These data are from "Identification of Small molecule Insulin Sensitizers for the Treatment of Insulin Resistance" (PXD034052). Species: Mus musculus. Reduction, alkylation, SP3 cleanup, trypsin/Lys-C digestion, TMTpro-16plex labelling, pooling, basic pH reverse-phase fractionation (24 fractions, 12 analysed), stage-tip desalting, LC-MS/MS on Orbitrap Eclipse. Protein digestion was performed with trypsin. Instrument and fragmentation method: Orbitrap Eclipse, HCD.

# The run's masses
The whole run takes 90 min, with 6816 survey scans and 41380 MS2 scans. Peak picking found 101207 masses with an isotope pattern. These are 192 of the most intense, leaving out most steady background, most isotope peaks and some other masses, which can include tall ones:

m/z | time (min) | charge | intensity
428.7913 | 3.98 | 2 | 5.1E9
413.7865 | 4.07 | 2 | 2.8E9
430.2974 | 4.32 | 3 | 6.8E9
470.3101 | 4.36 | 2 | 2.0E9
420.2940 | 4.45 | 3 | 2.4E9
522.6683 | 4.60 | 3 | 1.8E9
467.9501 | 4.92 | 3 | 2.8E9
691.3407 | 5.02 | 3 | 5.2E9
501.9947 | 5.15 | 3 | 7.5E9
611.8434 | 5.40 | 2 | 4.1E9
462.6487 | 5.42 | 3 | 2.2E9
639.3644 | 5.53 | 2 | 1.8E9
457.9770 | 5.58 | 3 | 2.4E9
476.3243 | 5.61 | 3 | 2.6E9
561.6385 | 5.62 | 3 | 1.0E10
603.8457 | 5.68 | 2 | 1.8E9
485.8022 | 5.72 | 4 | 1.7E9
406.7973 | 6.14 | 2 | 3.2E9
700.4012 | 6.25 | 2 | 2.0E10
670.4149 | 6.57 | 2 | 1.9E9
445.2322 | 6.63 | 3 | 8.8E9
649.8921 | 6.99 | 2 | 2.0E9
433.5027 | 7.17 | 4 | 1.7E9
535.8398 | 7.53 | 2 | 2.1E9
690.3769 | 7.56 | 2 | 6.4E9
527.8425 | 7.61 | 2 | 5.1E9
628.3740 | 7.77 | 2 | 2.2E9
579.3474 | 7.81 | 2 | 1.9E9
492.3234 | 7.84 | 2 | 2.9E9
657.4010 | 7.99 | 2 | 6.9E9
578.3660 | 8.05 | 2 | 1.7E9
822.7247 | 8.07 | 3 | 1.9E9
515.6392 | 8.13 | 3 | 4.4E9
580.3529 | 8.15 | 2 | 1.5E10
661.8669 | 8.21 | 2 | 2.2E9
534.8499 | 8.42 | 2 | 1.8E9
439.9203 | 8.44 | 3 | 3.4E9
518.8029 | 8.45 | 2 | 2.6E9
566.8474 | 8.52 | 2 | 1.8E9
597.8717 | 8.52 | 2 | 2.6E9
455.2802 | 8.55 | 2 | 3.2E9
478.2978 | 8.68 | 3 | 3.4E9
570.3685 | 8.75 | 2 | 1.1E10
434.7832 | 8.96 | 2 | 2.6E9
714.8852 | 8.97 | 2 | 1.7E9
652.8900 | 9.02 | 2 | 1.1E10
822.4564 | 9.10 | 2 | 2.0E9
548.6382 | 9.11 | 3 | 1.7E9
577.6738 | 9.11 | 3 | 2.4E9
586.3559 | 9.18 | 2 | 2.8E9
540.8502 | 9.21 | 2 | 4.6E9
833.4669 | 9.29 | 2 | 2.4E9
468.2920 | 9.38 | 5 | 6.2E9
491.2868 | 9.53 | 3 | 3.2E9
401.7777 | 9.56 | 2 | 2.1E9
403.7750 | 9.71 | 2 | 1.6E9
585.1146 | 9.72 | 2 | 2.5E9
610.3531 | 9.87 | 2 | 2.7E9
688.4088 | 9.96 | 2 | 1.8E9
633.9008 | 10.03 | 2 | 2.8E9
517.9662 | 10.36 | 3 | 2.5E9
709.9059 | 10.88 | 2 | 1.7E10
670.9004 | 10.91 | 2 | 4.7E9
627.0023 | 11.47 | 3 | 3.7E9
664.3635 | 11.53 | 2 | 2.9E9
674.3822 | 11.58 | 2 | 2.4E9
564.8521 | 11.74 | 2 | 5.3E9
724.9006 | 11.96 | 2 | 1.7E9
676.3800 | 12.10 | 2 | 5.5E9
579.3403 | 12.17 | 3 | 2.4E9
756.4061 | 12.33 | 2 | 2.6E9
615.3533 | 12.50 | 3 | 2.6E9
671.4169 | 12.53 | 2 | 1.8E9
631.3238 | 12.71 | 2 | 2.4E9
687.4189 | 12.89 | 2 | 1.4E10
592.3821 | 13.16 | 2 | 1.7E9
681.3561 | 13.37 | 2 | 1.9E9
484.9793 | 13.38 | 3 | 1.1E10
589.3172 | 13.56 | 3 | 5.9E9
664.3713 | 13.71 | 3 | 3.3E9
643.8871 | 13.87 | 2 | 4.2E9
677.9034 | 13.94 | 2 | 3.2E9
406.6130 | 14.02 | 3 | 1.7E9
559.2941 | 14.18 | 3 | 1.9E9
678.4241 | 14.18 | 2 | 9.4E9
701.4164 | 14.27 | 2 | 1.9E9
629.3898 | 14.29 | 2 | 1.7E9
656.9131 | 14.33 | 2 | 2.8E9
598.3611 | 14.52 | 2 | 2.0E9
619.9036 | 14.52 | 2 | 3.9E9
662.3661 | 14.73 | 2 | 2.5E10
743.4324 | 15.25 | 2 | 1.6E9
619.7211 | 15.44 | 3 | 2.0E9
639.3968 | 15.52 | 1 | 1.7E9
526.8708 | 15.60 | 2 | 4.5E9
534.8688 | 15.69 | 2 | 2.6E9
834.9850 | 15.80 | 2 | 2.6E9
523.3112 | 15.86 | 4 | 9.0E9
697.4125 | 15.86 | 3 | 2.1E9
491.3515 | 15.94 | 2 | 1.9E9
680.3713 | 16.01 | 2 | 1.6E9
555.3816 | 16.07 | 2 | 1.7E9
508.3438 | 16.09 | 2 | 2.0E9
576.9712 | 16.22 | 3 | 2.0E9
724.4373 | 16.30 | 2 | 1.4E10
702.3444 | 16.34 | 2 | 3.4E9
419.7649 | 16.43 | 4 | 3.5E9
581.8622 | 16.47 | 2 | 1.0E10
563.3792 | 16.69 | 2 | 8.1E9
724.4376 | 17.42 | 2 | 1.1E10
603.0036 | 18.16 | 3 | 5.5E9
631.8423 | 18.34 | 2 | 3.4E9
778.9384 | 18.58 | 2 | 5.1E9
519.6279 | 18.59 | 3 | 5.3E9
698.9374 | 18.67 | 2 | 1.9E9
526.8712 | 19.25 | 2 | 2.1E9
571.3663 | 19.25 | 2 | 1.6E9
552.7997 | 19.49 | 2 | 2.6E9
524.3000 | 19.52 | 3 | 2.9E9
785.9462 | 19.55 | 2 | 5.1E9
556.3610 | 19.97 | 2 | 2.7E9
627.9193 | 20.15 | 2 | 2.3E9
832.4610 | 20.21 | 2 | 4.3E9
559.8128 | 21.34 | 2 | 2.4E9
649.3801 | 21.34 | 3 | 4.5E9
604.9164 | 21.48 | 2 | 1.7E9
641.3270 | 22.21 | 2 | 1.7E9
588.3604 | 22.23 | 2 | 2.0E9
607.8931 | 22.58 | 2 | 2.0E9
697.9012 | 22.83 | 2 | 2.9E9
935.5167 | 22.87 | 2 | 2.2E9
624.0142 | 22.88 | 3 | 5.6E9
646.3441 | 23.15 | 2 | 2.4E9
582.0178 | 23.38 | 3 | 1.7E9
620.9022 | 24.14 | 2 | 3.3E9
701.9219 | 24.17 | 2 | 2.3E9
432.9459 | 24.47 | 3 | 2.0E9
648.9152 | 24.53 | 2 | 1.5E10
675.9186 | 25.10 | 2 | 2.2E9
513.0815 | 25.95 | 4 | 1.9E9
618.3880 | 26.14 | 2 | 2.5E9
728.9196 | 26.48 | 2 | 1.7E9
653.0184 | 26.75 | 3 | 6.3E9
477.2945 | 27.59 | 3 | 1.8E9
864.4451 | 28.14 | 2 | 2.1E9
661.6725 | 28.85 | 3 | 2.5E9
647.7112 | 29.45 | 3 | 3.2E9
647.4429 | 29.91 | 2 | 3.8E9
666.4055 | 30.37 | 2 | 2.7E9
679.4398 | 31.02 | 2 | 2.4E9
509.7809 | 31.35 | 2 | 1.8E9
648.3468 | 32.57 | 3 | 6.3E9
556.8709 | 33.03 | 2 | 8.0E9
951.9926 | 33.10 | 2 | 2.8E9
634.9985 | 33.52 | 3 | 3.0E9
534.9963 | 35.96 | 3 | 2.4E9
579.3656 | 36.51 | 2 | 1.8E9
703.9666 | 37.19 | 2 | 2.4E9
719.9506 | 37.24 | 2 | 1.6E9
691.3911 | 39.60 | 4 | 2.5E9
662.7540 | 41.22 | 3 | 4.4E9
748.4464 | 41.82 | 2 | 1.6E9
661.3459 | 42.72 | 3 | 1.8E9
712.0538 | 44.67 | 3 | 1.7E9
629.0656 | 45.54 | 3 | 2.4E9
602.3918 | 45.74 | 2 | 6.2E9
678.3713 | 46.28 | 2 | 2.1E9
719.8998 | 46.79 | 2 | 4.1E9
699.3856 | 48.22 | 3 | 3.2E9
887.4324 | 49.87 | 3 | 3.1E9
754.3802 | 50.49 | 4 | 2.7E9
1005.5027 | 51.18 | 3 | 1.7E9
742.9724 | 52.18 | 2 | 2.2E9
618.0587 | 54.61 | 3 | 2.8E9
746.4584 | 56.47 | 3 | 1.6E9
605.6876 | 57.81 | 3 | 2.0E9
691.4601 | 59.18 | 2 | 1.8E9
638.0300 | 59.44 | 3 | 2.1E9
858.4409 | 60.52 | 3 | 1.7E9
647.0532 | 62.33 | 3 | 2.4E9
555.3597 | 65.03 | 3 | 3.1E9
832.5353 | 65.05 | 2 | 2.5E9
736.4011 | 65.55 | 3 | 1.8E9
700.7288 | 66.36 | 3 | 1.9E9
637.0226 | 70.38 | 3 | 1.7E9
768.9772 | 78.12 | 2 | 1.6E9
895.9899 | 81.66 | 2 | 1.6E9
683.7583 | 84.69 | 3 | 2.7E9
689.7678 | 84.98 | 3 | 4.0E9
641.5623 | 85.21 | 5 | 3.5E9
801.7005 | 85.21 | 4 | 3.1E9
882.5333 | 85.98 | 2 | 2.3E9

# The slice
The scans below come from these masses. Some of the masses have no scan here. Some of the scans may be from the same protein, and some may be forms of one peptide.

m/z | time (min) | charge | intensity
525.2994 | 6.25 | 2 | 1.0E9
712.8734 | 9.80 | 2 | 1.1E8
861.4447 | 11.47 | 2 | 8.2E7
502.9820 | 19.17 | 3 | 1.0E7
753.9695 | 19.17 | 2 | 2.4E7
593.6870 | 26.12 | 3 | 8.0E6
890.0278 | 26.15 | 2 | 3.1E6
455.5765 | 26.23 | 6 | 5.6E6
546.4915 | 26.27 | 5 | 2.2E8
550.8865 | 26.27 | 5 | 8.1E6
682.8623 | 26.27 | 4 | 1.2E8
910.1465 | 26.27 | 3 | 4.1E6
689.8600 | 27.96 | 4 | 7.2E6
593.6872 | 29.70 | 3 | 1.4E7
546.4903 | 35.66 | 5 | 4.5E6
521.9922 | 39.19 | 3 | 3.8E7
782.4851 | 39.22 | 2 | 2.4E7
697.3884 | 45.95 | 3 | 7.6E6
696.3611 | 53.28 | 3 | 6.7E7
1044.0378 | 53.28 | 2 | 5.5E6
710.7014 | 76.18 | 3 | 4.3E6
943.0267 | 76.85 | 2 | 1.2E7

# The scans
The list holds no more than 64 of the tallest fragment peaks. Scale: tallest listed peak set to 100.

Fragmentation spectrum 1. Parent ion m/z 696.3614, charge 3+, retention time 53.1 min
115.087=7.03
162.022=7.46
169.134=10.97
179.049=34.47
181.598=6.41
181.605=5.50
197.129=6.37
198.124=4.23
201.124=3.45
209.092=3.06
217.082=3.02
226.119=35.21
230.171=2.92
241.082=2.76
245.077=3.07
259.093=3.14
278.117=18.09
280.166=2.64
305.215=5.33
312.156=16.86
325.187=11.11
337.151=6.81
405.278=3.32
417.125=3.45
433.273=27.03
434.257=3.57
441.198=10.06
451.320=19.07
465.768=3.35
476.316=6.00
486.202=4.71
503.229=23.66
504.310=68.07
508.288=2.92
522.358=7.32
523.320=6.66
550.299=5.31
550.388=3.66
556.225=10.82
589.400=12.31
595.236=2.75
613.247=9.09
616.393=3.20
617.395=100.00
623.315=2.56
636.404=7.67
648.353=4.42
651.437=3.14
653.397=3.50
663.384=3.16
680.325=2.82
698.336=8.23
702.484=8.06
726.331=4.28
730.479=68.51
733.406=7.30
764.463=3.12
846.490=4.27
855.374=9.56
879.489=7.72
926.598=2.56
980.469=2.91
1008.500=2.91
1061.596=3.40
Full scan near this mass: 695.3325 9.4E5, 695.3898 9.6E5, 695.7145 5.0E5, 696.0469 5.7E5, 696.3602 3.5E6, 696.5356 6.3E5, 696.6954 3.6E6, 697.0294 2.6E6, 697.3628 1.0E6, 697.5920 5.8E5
Sequence: (tmtpro)-QALIPVDEDGLEPQVC(cam) (0.99)
Peak identities:
| m/z | ion |
|---|---|
| 169.134 | internal PV-CO |
| 179.049 | y1 |
| 197.129 | internal PV |
| 198.124 | internal PQ-CO |
| 217.082 | internal DE-CO |
| 226.119 | internal PQ |
| 245.077 | internal DE |
| 278.117 | y2 |
| 305.215 | tag ion |
| 312.156 | internal PVD |
| 325.187 | internal PQV |
| 405.278 | a1 |
| 417.125 | internal DEDG |
| 433.273 | b1 |
| 441.198 | internal PVDE |
| 476.316 | a2 |
| 486.202 | y4-NH3 |
| 503.229 | y4 |
| 504.310 | b2 |
| 556.225 | internal PVDED |
| 589.400 | a3 |
| 613.247 | internal PVDEDG |
| 617.395 | b3 |
| 702.484 | a4 |
| 730.479 | b4 |
| 926.598 | b6 |

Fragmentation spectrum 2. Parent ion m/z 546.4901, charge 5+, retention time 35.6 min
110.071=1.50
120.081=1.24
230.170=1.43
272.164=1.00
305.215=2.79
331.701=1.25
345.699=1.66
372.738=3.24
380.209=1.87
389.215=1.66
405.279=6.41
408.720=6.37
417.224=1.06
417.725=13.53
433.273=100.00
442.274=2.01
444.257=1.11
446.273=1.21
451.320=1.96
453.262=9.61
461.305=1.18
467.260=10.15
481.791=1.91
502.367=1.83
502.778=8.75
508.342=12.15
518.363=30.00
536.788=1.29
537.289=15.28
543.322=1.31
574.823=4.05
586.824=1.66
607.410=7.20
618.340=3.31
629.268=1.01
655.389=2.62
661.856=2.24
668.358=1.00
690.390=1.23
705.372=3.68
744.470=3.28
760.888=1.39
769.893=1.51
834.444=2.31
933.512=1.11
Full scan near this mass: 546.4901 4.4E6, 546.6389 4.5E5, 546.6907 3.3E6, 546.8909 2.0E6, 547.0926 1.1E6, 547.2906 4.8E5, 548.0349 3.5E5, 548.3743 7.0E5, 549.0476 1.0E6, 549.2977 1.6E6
Sequence: (tmtpro)-HTFSGVASVESSSGEAFHVGK(tmtpro) (0.99)
Peak identities:
| m/z | ion |
|---|---|
| 110.071 | Imm-H |
| 120.081 | Imm-F |
| 272.164 | b2^2 |
| 305.215 | tag ion |
| 345.699 | b3^2 |
| 372.738 | y4^2 |
| 380.209 | b4-H2O^2 |
| 389.215 | b4^2 |
| 408.720 | b5-H2O^2 |
| 417.725 | b5^2 |
| 442.274 | b1 |
| 446.273 | y5^2 |
| 451.320 | y1 |
| 467.260 | b6^2 |
| 481.791 | y6^2 |
| 502.778 | b7^2 |
| 508.342 | y2 |
| 537.289 | b8-H2O^2 |
| 543.322 | b2 |
| 574.823 | y8^2 |
| 586.824 | b9-H2O^2 |
| 607.410 | y3 |
| 618.340 | y9^2 |
| 661.856 | y10^2 |
| 690.390 | b3 |
| 705.372 | y11^2 |
| 744.470 | y4 |
| 760.888 | y12-H2O^2 |
| 769.893 | y12^2 |
| 834.444 | b5 |
| 933.512 | b6 |

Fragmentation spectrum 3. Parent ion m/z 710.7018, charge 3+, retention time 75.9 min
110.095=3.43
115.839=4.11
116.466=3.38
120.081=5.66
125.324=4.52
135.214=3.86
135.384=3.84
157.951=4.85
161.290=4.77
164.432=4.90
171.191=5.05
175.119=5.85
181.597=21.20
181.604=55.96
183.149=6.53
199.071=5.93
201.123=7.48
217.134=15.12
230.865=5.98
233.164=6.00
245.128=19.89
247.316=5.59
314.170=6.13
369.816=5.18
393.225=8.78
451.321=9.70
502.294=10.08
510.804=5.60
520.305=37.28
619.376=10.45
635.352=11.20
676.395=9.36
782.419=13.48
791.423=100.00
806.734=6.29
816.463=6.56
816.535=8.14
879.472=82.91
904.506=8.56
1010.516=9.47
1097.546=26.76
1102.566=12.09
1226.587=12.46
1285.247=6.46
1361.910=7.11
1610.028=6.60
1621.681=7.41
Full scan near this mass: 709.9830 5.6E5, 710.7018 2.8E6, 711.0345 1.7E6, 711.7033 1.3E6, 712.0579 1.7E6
Sequence: (tmtpro)-GGTVGDIESMPFIEAFR (0.99)
Peak identities:
| m/z | ion |
|---|---|
| 120.081 | Imm-F |
| 175.119 | y1 |
| 201.123 | internal TV |
| 217.134 | internal PF-CO |
| 245.128 | internal PF |
| 314.170 | internal IEA |
| 393.225 | y3 |
| 502.294 | b3-H2O |
| 520.305 | b3 |
| 619.376 | b4 |
| 635.352 | y5 |
| 676.395 | b5 |
| 782.419 | y6 |
| 791.423 | b6 |
| 879.472 | y7 |
| 904.506 | b7 |
| 1010.516 | y8 |
| 1097.546 | y9 |
| 1102.566 | b9-H2O |
| 1226.587 | y10 |

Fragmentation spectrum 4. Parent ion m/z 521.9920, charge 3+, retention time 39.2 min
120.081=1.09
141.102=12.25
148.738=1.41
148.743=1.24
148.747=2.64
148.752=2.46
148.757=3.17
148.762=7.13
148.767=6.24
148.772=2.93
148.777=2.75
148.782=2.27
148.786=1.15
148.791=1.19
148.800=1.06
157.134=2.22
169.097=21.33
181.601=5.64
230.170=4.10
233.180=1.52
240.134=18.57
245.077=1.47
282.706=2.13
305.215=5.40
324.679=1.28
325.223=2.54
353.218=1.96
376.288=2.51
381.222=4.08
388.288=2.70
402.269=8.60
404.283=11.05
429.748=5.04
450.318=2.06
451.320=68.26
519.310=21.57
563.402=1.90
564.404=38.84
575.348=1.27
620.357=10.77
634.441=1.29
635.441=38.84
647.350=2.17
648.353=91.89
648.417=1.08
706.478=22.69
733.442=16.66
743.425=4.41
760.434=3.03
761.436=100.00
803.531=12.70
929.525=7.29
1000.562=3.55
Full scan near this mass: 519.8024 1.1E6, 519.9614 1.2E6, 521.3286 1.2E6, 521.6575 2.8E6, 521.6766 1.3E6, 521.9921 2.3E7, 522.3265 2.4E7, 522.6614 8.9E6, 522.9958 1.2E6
Sequence: (tmtpro)-VDELPAALK(tmtpro) (0.99)
Peak identities:
| m/z | ion |
|---|---|
| 141.102 | internal PA-CO |
| 169.097 | internal PA |
| 240.134 | internal PAA |
| 245.077 | internal DE |
| 282.706 | y2^2 |
| 305.215 | tag ion |
| 353.218 | internal LPAA |
| 376.288 | a1 |
| 402.269 | y5^2 |
| 404.283 | b1 |
| 451.320 | y1 |
| 519.310 | b2 |
| 564.404 | y2 |
| 620.357 | a3 |
| 635.441 | y3 |
| 648.353 | b3 |
| 706.478 | y4 |
| 733.442 | a4 |
| 743.425 | b4-H2O |
| 761.436 | b4 |
| 803.531 | y5 |
| 929.525 | b6 |
| 1000.562 | b7 |

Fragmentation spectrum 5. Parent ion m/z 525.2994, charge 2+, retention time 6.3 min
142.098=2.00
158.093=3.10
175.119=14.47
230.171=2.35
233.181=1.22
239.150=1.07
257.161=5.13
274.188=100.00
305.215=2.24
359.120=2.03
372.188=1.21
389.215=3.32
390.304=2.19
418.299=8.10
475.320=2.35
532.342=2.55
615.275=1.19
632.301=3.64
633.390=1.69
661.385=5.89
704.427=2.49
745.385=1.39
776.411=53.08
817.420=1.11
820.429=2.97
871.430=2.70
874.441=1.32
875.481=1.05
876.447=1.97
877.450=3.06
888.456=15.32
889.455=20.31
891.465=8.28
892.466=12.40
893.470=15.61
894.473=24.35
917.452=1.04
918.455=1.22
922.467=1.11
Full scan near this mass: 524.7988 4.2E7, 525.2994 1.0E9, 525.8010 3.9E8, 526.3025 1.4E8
Sequence: (tmtpro)-LGGEDVR (0.99)
Peak identities:
| m/z | ion |
|---|---|
| 158.093 | y1-NH3 |
| 175.119 | y1 |
| 257.161 | y2-NH3 |
| 274.188 | y2 |
| 305.215 | tag ion |
| 359.120 | internal GGED |
| 372.188 | y3-NH3 |
| 389.215 | y3 |
| 390.304 | a1 |
| 418.299 | b1 |
| 475.320 | b2 |
| 532.342 | b3 |
| 615.275 | y6-NH3 |
| 632.301 | y6 |
| 633.390 | a4 |
| 661.385 | b4 |
| 776.411 | b5 |
| 875.481 | b6 |

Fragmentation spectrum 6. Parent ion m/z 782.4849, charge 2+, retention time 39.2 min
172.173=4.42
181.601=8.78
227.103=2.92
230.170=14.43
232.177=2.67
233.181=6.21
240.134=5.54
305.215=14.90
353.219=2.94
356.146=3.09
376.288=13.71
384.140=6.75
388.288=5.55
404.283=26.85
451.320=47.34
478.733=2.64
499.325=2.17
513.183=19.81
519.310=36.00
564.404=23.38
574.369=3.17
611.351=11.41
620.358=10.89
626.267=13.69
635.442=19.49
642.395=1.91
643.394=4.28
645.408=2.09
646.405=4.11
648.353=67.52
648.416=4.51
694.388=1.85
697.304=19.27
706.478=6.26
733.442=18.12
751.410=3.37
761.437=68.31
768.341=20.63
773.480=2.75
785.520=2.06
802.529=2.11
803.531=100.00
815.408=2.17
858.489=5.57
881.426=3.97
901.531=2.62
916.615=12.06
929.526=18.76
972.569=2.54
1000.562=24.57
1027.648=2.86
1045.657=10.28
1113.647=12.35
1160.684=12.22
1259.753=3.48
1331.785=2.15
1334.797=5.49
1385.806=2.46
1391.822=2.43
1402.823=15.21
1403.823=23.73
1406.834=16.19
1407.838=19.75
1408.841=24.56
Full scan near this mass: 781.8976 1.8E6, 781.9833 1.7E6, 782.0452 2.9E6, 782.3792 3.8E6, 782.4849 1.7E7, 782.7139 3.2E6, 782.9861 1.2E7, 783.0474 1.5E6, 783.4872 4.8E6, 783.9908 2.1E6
Same neutral mass as scan 4, at another charge and at about the same time. Shared peaks include that scan's b4, b6, b7, y1, y2, y3, y4 and y5.
Sequence: (tmtpro)-VDELPAALK(tmtpro) (0.99)
Peak identities:
| m/z | ion |
|---|---|
| 240.134 | internal PAA |
| 305.215 | tag ion |
| 353.219 | internal LPAA |
| 376.288 | a1 |
| 404.283 | b1 |
| 451.320 | y1 |
| 519.310 | b2 |
| 564.404 | y2 |
| 620.358 | a3 |
| 635.442 | y3 |
| 648.353 | b3 |
| 706.478 | y4 |
| 733.442 | a4 |
| 761.437 | b4 |
| 773.480 | parent-H2O^2 |
| 803.531 | y5 |
| 858.489 | b5 |
| 901.531 | a6 |
| 916.615 | y6 |
| 929.526 | b6 |
| 972.569 | a7 |
| 1000.562 | b7 |
| 1027.648 | y7-H2O |
| 1045.657 | y7 |
| 1113.647 | b8 |
| 1160.684 | y8 |

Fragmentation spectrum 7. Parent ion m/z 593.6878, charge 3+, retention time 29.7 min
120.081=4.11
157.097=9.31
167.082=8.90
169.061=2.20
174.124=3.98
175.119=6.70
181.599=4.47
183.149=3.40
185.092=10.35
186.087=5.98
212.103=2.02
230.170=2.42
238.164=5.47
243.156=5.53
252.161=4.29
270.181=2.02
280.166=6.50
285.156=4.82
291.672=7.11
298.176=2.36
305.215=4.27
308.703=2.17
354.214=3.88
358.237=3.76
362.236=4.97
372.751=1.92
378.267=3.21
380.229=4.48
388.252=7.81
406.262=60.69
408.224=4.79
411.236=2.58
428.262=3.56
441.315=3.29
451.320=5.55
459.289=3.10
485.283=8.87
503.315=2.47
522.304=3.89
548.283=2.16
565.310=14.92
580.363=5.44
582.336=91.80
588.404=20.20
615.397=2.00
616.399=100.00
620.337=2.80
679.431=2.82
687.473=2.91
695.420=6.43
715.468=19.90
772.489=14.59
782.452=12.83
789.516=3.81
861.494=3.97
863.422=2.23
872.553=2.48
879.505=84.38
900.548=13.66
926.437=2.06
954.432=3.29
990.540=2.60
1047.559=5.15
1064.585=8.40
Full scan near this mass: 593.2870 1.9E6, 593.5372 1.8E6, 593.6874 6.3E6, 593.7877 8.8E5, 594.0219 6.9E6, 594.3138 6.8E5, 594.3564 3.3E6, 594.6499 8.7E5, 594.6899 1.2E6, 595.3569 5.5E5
Sequence: (tmtpro)-TPIVGQPSIPGGPVR (0.99)
Peak identities:
| m/z | ion |
|---|---|
| 157.097 | internal VG |
| 167.082 | internal PS-H2O |
| 175.119 | y1 |
| 185.092 | internal PS |
| 186.087 | internal GQ |
| 212.103 | internal PGG |
| 270.181 | internal IVG |
| 280.166 | internal PSI-H2O |
| 285.156 | internal VGQ |
| 291.672 | y6^2 |
| 298.176 | internal PSI |
| 305.215 | tag ion |
| 354.214 | y3-NH3 |
| 378.267 | a1 |
| 406.262 | b1 |
| 408.224 | internal PGGPV |
| 411.236 | y4-NH3 |
| 428.262 | y4 |
| 485.283 | y5 |
| 503.315 | b2 |
| 565.310 | y6-NH3 |
| 582.336 | y6 |
| 588.404 | a3 |
| 616.399 | b3 |
| 687.473 | a4 |
| 695.420 | y7 |
| 715.468 | b4 |
| 772.489 | b5 |
| 782.452 | y8 |
| 861.494 | y9-H2O |
| 872.553 | a6 |
| 879.505 | y9 |
| 900.548 | b6 |
| 990.540 | y10-NH3 |
| 1047.559 | y11-NH3 |
| 1064.585 | y11 |

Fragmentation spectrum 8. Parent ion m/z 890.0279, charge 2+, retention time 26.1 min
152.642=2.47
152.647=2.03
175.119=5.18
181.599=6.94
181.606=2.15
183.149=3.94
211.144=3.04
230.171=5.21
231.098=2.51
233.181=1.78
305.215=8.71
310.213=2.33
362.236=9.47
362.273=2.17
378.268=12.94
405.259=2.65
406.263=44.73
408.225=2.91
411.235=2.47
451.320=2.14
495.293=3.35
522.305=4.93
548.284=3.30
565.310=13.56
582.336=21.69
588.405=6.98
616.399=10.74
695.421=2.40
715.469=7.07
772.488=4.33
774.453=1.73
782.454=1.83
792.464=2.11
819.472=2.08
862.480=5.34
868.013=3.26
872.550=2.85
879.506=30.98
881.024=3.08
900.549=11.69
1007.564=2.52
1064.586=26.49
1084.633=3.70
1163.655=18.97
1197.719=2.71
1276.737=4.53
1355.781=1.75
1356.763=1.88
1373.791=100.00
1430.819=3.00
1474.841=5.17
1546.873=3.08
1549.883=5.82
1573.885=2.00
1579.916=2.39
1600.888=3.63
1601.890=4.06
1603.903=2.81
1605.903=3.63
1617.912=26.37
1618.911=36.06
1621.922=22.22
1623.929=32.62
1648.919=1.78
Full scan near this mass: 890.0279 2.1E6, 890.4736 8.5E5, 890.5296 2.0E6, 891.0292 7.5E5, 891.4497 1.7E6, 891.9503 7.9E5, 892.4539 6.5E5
Same neutral mass as scan 7, at another charge, but 4 min earlier. The peaks in common include scan 7's b5, b6, y1, y6, y7, y8, y9 and y11.
Sequence: (tmtpro)-TPIVGQPSIPGGPVR (0.99)
Peak identities:
| m/z | ion |
|---|---|
| 175.119 | y1 |
| 183.149 | internal PI-CO |
| 211.144 | internal PI |
| 305.215 | tag ion |
| 310.213 | internal PIV |
| 378.268 | a1 |
| 406.263 | b1 |
| 408.225 | internal PGGPV |
| 411.235 | y4-NH3 |
| 495.293 | internal PIVGQ |
| 565.310 | y6-NH3 |
| 582.336 | y6 |
| 588.405 | a3 |
| 616.399 | b3 |
| 695.421 | y7 |
| 715.469 | b4 |
| 772.488 | b5 |
| 782.454 | y8 |
| 862.480 | y9-NH3 |
| 872.550 | a6 |
| 879.506 | y9 |
| 881.024 | parent-H2O^2 |
| 900.549 | b6 |
| 1007.564 | y10 |
| 1064.586 | y11 |
| 1084.633 | b8 |
| 1163.655 | y12 |
| 1197.719 | b9 |
| 1276.737 | y13 |
| 1355.781 | y14-H2O |
| 1356.763 | y14-NH3 |
| 1373.791 | y14 |

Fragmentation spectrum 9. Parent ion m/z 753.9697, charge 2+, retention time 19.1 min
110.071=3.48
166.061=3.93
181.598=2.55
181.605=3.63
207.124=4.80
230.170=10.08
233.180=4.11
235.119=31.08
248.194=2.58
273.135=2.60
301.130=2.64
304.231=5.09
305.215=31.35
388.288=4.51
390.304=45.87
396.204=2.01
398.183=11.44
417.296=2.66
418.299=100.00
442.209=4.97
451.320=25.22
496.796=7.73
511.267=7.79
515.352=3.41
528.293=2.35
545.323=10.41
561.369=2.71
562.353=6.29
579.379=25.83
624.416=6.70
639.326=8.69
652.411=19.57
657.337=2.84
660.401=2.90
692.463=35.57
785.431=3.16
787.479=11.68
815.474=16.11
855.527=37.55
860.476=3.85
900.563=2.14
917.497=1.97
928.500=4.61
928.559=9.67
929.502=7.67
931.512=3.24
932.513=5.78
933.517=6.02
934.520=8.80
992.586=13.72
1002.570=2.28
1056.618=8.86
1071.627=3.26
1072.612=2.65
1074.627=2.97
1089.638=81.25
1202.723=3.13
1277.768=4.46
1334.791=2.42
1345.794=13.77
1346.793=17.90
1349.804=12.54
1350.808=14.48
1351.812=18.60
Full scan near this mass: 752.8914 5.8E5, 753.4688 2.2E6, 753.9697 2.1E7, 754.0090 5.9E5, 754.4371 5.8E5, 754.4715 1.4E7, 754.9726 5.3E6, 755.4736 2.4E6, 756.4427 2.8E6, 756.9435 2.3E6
Sequence: (tmtpro)-LPHYLQK(tmtpro) (0.95)
Peak identities:
| m/z | ion |
|---|---|
| 110.071 | Imm-H |
| 207.124 | internal PH-CO |
| 235.119 | internal PH |
| 273.135 | internal HY-CO |
| 301.130 | internal HY |
| 305.215 | tag ion |
| 390.304 | a1 |
| 398.183 | internal PHY |
| 418.299 | b1 |
| 451.320 | y1 |
| 496.796 | y5^2 |
| 511.267 | internal PHYL |
| 515.352 | b2 |
| 545.323 | y6^2 |
| 561.369 | y2-H2O |
| 562.353 | y2-NH3 |
| 579.379 | y2 |
| 624.416 | a3 |
| 639.326 | internal PHYLQ |
| 652.411 | b3 |
| 692.463 | y3 |
| 787.479 | a4 |
| 815.474 | b4 |
| 855.527 | y4 |
| 900.563 | a5 |
| 928.559 | b5 |
| 992.586 | y5 |
| 1056.618 | b6 |
| 1072.612 | y6-NH3 |
| 1089.638 | y6 |

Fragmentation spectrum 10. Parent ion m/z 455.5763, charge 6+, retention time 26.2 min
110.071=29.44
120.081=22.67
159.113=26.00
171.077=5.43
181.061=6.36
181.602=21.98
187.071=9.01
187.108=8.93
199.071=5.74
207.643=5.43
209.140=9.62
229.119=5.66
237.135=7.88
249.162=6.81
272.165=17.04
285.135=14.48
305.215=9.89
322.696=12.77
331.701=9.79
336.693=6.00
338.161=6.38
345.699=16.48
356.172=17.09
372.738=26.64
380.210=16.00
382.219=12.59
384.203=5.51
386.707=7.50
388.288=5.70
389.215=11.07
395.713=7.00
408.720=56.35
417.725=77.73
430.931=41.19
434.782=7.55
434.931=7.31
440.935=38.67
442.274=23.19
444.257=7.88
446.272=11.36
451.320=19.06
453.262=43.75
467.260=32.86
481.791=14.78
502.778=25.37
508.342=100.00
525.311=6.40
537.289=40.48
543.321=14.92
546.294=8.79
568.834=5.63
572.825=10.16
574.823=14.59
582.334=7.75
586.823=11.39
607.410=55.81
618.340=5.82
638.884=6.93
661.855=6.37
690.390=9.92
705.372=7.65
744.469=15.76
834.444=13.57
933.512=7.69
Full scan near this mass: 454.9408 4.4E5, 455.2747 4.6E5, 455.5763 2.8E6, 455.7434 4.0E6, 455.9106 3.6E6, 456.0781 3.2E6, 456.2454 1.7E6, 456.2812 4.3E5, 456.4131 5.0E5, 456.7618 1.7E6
The same neutral mass as scan 2, in a different charge state, but 9 min earlier. Shared peaks include scan 2's y4, y4^2, y5^2, y6^2, y8^2, y9^2, y10^2 and y11^2.
Sequence: (tmtpro)-HTFSGVASVESSSGEAFHVGK(tmtpro) (0.99)
Peak identities:
| m/z | ion |
|---|---|
| 110.071 | Imm-H |
| 120.081 | Imm-F |
| 159.113 | internal SV-CO |
| 187.071 | internal GE |
| 187.108 | internal SV |
| 209.140 | internal HV-CO |
| 229.119 | internal VE |
| 237.135 | internal HV |
| 272.165 | b2^2 |
| 285.135 | internal FH |
| 305.215 | tag ion |
| 336.693 | b3-H2O^2 |
| 345.699 | b3^2 |
| 356.172 | internal AFH |
| 372.738 | y4^2 |
| 380.210 | b4-H2O^2 |
| 384.203 | internal FHV |
| 389.215 | b4^2 |
| 408.720 | b5-H2O^2 |
| 417.725 | b5^2 |
| 442.274 | b1 |
| 446.272 | y5^2 |
| 451.320 | y1 |
| 467.260 | b6^2 |
| 481.791 | y6^2 |
| 502.778 | b7^2 |
| 508.342 | y2 |
| 525.311 | b2-H2O |
| 537.289 | b8-H2O^2 |
| 543.321 | b2 |
| 546.294 | b8^2 |
| 574.823 | y8^2 |
| 586.823 | b9-H2O^2 |
| 607.410 | y3 |
| 618.340 | y9^2 |
| 661.855 | y10^2 |
| 690.390 | b3 |
| 705.372 | y11^2 |
| 744.469 | y4 |
| 834.444 | b5 |
| 933.512 | b6 |

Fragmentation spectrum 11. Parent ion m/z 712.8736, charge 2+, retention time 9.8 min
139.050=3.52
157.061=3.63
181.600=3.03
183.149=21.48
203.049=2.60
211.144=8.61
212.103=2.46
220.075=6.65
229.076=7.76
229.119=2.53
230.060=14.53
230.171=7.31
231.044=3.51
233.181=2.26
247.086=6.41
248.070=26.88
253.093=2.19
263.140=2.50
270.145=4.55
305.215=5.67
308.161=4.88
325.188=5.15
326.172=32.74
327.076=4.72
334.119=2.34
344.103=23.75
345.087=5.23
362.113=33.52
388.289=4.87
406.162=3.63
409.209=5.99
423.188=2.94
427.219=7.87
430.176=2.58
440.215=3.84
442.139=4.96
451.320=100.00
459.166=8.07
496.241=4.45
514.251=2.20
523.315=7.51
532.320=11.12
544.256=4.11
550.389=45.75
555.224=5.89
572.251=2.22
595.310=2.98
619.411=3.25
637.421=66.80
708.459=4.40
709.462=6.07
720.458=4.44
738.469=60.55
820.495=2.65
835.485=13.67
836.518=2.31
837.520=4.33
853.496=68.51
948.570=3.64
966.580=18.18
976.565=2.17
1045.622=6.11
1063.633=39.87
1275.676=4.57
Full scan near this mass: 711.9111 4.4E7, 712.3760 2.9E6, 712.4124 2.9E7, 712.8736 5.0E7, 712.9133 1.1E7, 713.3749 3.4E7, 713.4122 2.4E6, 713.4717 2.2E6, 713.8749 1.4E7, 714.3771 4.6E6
Sequence: C(cam)SNPLDTSVK(tmtpro) (0.99)
Peak identities:
| m/z | ion |
|---|---|
| 183.149 | internal PL-CO |
| 211.144 | internal PL |
| 212.103 | internal NP |
| 220.075 | a2 |
| 229.119 | internal LD |
| 230.060 | b2-H2O |
| 248.070 | b2 |
| 305.215 | tag ion |
| 325.188 | internal NPL |
| 326.172 | internal PLD |
| 334.119 | a3 |
| 344.103 | b3-H2O |
| 345.087 | b3-NH3 |
| 362.113 | b3 |
| 427.219 | internal PLDT |
| 440.215 | internal NPLD |
| 442.139 | b4-NH3 |
| 451.320 | y1 |
| 459.166 | b4 |
| 514.251 | internal PLDTS |
| 523.315 | y7-H2O^2 |
| 532.320 | y7^2 |
| 544.256 | a5 |
| 550.389 | y2 |
| 555.224 | b5-NH3 |
| 572.251 | b5 |
| 619.411 | y3-H2O |
| 637.421 | y3 |
| 720.458 | y4-H2O |
| 738.469 | y4 |
| 835.485 | y5-H2O |
| 853.496 | y5 |
| 948.570 | y6-H2O |
| 966.580 | y6 |
| 1045.622 | y7-H2O |
| 1063.633 | y7 |

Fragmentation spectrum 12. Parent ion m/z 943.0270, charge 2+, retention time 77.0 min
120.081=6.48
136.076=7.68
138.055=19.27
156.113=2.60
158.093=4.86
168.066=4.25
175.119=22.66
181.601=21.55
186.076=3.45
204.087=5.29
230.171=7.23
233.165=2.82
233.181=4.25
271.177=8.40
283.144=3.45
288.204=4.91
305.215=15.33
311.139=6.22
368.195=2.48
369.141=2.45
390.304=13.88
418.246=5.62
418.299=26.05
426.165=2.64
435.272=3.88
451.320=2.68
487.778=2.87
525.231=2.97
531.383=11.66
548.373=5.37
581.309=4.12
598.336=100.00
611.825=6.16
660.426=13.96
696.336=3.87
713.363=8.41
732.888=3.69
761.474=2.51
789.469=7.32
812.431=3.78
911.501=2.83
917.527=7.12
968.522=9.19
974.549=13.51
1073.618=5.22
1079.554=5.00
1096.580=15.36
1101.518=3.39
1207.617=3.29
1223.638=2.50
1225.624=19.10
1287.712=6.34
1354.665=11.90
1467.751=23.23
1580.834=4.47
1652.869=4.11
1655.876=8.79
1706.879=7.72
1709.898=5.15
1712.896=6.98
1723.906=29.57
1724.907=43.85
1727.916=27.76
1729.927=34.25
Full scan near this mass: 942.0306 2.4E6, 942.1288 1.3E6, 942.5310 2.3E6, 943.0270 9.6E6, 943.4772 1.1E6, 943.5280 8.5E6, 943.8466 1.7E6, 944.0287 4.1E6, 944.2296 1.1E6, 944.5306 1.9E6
Sequence: (tmtpro)-LLEEQGVVDYFLR (0.99)
Peak identities:
| m/z | ion |
|---|---|
| 120.081 | Imm-F |
| 136.076 | Imm-Y |
| 158.093 | y1-NH3 |
| 175.119 | y1 |
| 271.177 | y2-NH3 |
| 283.144 | internal YF-CO |
| 288.204 | y2 |
| 305.215 | tag ion |
| 311.139 | internal YF |
| 390.304 | a1 |
| 418.246 | y3-NH3 |
| 418.299 | b1 |
| 426.165 | internal DYF |
| 435.272 | y3 |
| 525.231 | internal VDYF |
| 531.383 | b2 |
| 581.309 | y4-NH3 |
| 598.336 | y4 |
| 660.426 | b3 |
| 696.336 | y5-NH3 |
| 713.363 | y5 |
| 761.474 | a4 |
| 789.469 | b4 |
| 812.431 | y6 |
| 911.501 | y7 |
| 917.527 | b5 |
| 968.522 | y8 |
| 974.549 | b6 |
| 1073.618 | b7 |
| 1079.554 | y9-NH3 |
| 1096.580 | y9 |
| 1207.617 | y10-H2O |
| 1225.624 | y10 |
| 1287.712 | b9 |
| 1354.665 | y11 |
| 1467.751 | y12 |

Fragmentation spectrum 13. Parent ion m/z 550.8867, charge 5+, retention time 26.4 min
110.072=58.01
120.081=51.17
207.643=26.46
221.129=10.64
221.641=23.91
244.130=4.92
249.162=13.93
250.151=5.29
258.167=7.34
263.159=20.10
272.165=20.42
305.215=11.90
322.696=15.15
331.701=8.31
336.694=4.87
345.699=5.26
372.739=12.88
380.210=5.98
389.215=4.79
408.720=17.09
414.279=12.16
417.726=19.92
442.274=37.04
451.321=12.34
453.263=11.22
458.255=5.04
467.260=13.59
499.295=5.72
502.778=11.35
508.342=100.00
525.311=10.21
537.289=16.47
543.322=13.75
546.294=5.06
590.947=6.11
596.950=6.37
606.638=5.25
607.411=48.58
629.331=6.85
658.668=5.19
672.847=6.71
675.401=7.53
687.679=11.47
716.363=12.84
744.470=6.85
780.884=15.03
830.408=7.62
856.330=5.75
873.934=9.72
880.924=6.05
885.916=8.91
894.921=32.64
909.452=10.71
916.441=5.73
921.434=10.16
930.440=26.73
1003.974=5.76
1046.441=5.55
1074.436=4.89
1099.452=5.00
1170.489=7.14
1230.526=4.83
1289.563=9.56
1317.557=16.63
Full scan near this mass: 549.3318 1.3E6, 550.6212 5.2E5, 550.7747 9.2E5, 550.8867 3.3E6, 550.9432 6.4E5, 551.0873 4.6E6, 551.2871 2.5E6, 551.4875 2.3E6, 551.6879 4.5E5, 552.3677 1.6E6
Sequence: no reliable match

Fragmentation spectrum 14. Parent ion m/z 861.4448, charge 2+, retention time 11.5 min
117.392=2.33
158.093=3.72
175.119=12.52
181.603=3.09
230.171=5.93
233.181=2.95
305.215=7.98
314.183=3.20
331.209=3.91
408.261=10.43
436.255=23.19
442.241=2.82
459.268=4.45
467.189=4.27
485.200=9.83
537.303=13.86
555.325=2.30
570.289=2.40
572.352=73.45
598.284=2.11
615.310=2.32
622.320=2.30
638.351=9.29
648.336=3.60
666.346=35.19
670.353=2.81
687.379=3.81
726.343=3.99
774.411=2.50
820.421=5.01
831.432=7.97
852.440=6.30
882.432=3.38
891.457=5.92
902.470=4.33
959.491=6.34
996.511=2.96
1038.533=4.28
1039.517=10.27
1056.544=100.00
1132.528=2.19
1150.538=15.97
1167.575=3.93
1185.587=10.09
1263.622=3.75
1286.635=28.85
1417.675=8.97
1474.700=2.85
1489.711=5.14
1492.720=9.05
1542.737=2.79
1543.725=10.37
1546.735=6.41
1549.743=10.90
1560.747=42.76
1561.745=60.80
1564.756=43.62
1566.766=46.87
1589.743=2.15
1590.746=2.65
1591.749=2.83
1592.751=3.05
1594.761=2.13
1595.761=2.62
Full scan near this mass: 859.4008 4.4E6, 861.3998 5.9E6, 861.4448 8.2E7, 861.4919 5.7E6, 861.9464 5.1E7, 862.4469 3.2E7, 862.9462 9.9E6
Sequence: (tmtpro)-MTEPGAGSDLQGVR (0.99)
Peak identities:
| m/z | ion |
|---|---|
| 158.093 | y1-NH3 |
| 175.119 | y1 |
| 305.215 | tag ion |
| 314.183 | y3-NH3 |
| 331.209 | y3 |
| 408.261 | a1 |
| 436.255 | b1 |
| 442.241 | y4-NH3 |
| 459.268 | y4 |
| 485.200 | internal PGAGSD |
| 537.303 | b2 |
| 555.325 | y5-NH3 |
| 572.352 | y5 |
| 638.351 | a3 |
| 648.336 | b3-H2O |
| 666.346 | b3 |
| 670.353 | y6-NH3 |
| 687.379 | y6 |
| 774.411 | y7 |
| 820.421 | b5 |
| 831.432 | y8 |
| 852.440 | parent-H2O^2 |
| 891.457 | b6 |
| 902.470 | y9 |
| 959.491 | y10 |
| 1038.533 | y11-H2O |
| 1039.517 | y11-NH3 |
| 1056.544 | y11 |
| 1132.528 | b9-H2O |
| 1150.538 | b9 |
| 1167.575 | y12-H2O |
| 1185.587 | y12 |
| 1263.622 | b10 |
| 1286.635 | y13 |

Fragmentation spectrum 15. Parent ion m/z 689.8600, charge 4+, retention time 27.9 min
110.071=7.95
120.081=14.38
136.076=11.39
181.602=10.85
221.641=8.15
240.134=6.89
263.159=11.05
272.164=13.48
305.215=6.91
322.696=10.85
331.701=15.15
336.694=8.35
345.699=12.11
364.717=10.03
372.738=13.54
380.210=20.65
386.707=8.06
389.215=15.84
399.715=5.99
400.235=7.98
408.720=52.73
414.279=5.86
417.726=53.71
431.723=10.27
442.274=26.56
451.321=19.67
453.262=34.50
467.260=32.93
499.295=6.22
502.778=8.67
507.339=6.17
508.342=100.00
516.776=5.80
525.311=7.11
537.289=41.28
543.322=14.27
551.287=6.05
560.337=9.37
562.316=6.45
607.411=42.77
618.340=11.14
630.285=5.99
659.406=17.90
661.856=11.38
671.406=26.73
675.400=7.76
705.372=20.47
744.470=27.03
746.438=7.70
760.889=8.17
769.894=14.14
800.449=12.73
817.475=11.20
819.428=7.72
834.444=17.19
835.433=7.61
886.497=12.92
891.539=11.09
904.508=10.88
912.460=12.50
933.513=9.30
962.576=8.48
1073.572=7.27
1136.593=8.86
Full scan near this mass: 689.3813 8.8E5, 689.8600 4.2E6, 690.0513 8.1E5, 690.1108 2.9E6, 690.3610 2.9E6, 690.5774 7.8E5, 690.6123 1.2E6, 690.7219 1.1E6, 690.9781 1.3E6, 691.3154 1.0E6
Against scan 10, the neutral mass is about 28.00 Da heavier. Shared peaks include scan 10's y1, y2, y3, y4, y4^2, y9^2, y10^2 and y11^2.
Sequence: (tmtpro)-HTFSGVAS(fo)VESSSGEAFHVGK(tmtpro) (0.85); or another sequence or form (0.15)
Peak identities:
| m/z | ion |
|---|---|
| 110.071 | Imm-H |
| 120.081 | Imm-F |
| 221.641 | b1^2 |
| 263.159 | b2-H2O^2 |
| 272.164 | b2^2 |
| 305.215 | tag ion |
| 336.694 | b3-H2O^2 |
| 345.699 | b3^2 |
| 372.738 | y4^2 |
| 380.210 | b4-H2O^2 |
| 389.215 | b4^2 |
| 408.720 | b5-H2O^2 |
| 414.279 | a1 |
| 417.726 | b5^2 |
| 442.274 | b1 |
| 451.321 | y1 |
| 467.260 | b6^2 |
| 502.778 | b7^2 |
| 508.342 | y2 |
| 525.311 | b2-H2O |
| 543.322 | b2 |
| 551.287 | b8-H2O^2 |
| 607.411 | y3 |
| 618.340 | y9^2 |
| 661.856 | y10^2 |
| 705.372 | y11^2 |
| 744.470 | y4 |
| 760.889 | y12-H2O^2 |
| 769.894 | y12^2 |
| 819.428 | y13^2 |
| 834.444 | b5 |
| 891.539 | y5 |
| 912.460 | y15^2 |
| 933.513 | b6 |
| 962.576 | y6 |

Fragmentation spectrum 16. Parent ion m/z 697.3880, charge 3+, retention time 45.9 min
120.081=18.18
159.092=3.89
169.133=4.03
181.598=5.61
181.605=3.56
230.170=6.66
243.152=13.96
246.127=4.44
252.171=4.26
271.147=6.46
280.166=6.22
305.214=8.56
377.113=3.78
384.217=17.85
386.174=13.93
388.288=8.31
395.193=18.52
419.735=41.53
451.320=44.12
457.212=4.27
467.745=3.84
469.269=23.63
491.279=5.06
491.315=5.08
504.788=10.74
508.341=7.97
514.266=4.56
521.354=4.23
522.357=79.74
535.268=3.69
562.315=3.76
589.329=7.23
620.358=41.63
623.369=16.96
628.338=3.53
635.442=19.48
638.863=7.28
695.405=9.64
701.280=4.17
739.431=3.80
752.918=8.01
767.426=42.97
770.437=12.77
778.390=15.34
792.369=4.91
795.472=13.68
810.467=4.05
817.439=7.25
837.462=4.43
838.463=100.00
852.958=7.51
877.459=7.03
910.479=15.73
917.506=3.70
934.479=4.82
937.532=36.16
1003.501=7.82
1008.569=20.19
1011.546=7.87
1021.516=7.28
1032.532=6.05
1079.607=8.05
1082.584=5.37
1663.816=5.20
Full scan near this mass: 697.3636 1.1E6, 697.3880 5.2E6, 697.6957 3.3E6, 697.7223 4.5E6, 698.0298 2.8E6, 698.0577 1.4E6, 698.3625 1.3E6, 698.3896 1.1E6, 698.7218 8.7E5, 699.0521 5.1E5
Sequence: (tmtpro)-SVEFAVAATDC(cam)IAK(tmtpro) (0.99)
Peak identities:
| m/z | ion |
|---|---|
| 120.081 | Imm-F |
| 305.214 | tag ion |
| 377.113 | internal TDC(cam) |
| 451.320 | y1 |
| 491.315 | b2 |
| 522.357 | y2 |
| 620.358 | b3 |
| 635.442 | y3 |
| 739.431 | a4 |
| 767.426 | b4 |
| 795.472 | y4 |
| 810.467 | a5 |
| 838.463 | b5 |
| 937.532 | b6 |
| 1008.569 | b7 |
| 1011.546 | y6 |
| 1079.607 | b8 |
| 1082.584 | y7 |

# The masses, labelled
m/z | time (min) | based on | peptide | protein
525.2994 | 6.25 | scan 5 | (tmtpro)-LGGEDVR | AHSG of Bos taurus, a contaminant
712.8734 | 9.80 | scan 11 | C(cam)SNPLDTSVK(tmtpro) | Ctps1
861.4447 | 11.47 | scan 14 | (tmtpro)-MTEPGAGSDLQGVR | Acadl
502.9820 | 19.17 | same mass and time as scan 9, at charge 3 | (tmtpro)-LPHYLQK(tmtpro) | Ctps1
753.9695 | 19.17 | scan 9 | (tmtpro)-LPHYLQK(tmtpro) | Ctps1
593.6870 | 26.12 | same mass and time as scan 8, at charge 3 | (tmtpro)-TPIVGQPSIPGGPVR | AHSG of Bos taurus, a contaminant
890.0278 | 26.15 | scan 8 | (tmtpro)-TPIVGQPSIPGGPVR | AHSG of Bos taurus, a contaminant
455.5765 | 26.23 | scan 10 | (tmtpro)-HTFSGVASVESSSGEAFHVGK(tmtpro) | AHSG of Bos taurus, a contaminant
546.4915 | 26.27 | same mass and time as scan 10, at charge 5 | (tmtpro)-HTFSGVASVESSSGEAFHVGK(tmtpro) | AHSG of Bos taurus, a contaminant
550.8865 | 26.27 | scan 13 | unassigned | -
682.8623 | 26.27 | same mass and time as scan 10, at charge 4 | (tmtpro)-HTFSGVASVESSSGEAFHVGK(tmtpro) | AHSG of Bos taurus, a contaminant
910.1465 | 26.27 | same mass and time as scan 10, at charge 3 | (tmtpro)-HTFSGVASVESSSGEAFHVGK(tmtpro) | AHSG of Bos taurus, a contaminant
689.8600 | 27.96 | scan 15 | (tmtpro)-HTFSGVAS(fo)VESSSGEAFHVGK(tmtpro) | AHSG of Bos taurus, a contaminant
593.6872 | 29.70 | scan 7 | (tmtpro)-TPIVGQPSIPGGPVR | AHSG of Bos taurus, a contaminant
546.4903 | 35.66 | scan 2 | (tmtpro)-HTFSGVASVESSSGEAFHVGK(tmtpro) | AHSG of Bos taurus, a contaminant
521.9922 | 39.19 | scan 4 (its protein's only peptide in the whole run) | (tmtpro)-VDELPAALK(tmtpro) | Golm2 (rests on one peptide)
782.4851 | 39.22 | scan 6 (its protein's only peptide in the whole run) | (tmtpro)-VDELPAALK(tmtpro) | Golm2 (rests on one peptide)
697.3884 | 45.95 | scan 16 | (tmtpro)-SVEFAVAATDC(cam)IAK(tmtpro) | AHSG of Bos taurus, a contaminant
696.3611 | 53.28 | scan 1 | (tmtpro)-QALIPVDEDGLEPQVC(cam) | Ctps1
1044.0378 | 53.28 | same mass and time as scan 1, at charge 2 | (tmtpro)-QALIPVDEDGLEPQVC(cam) | Ctps1
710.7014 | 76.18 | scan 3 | (tmtpro)-GGTVGDIESMPFIEAFR | Ctps1
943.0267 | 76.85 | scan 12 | (tmtpro)-LLEEQGVVDYFLR | Ctps1

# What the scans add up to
- Scans 1, 3, 9, 11 and 12: 5 peptides of CTP synthase 1 (Ctps1, P70698). These scans cover residues 128-143, 148-164, 218-227, 256-268 and 551-557 of its 591 residues.
- Scans 2, 5, 7, 8, 10, 15 and 16: 4 peptides of Alpha-2-HS-glycoprotein (AHSG, P12763, Bos taurus), a common contaminant. These scans cover residues 198-211, 239-245 and 313-348 of its 359 residues.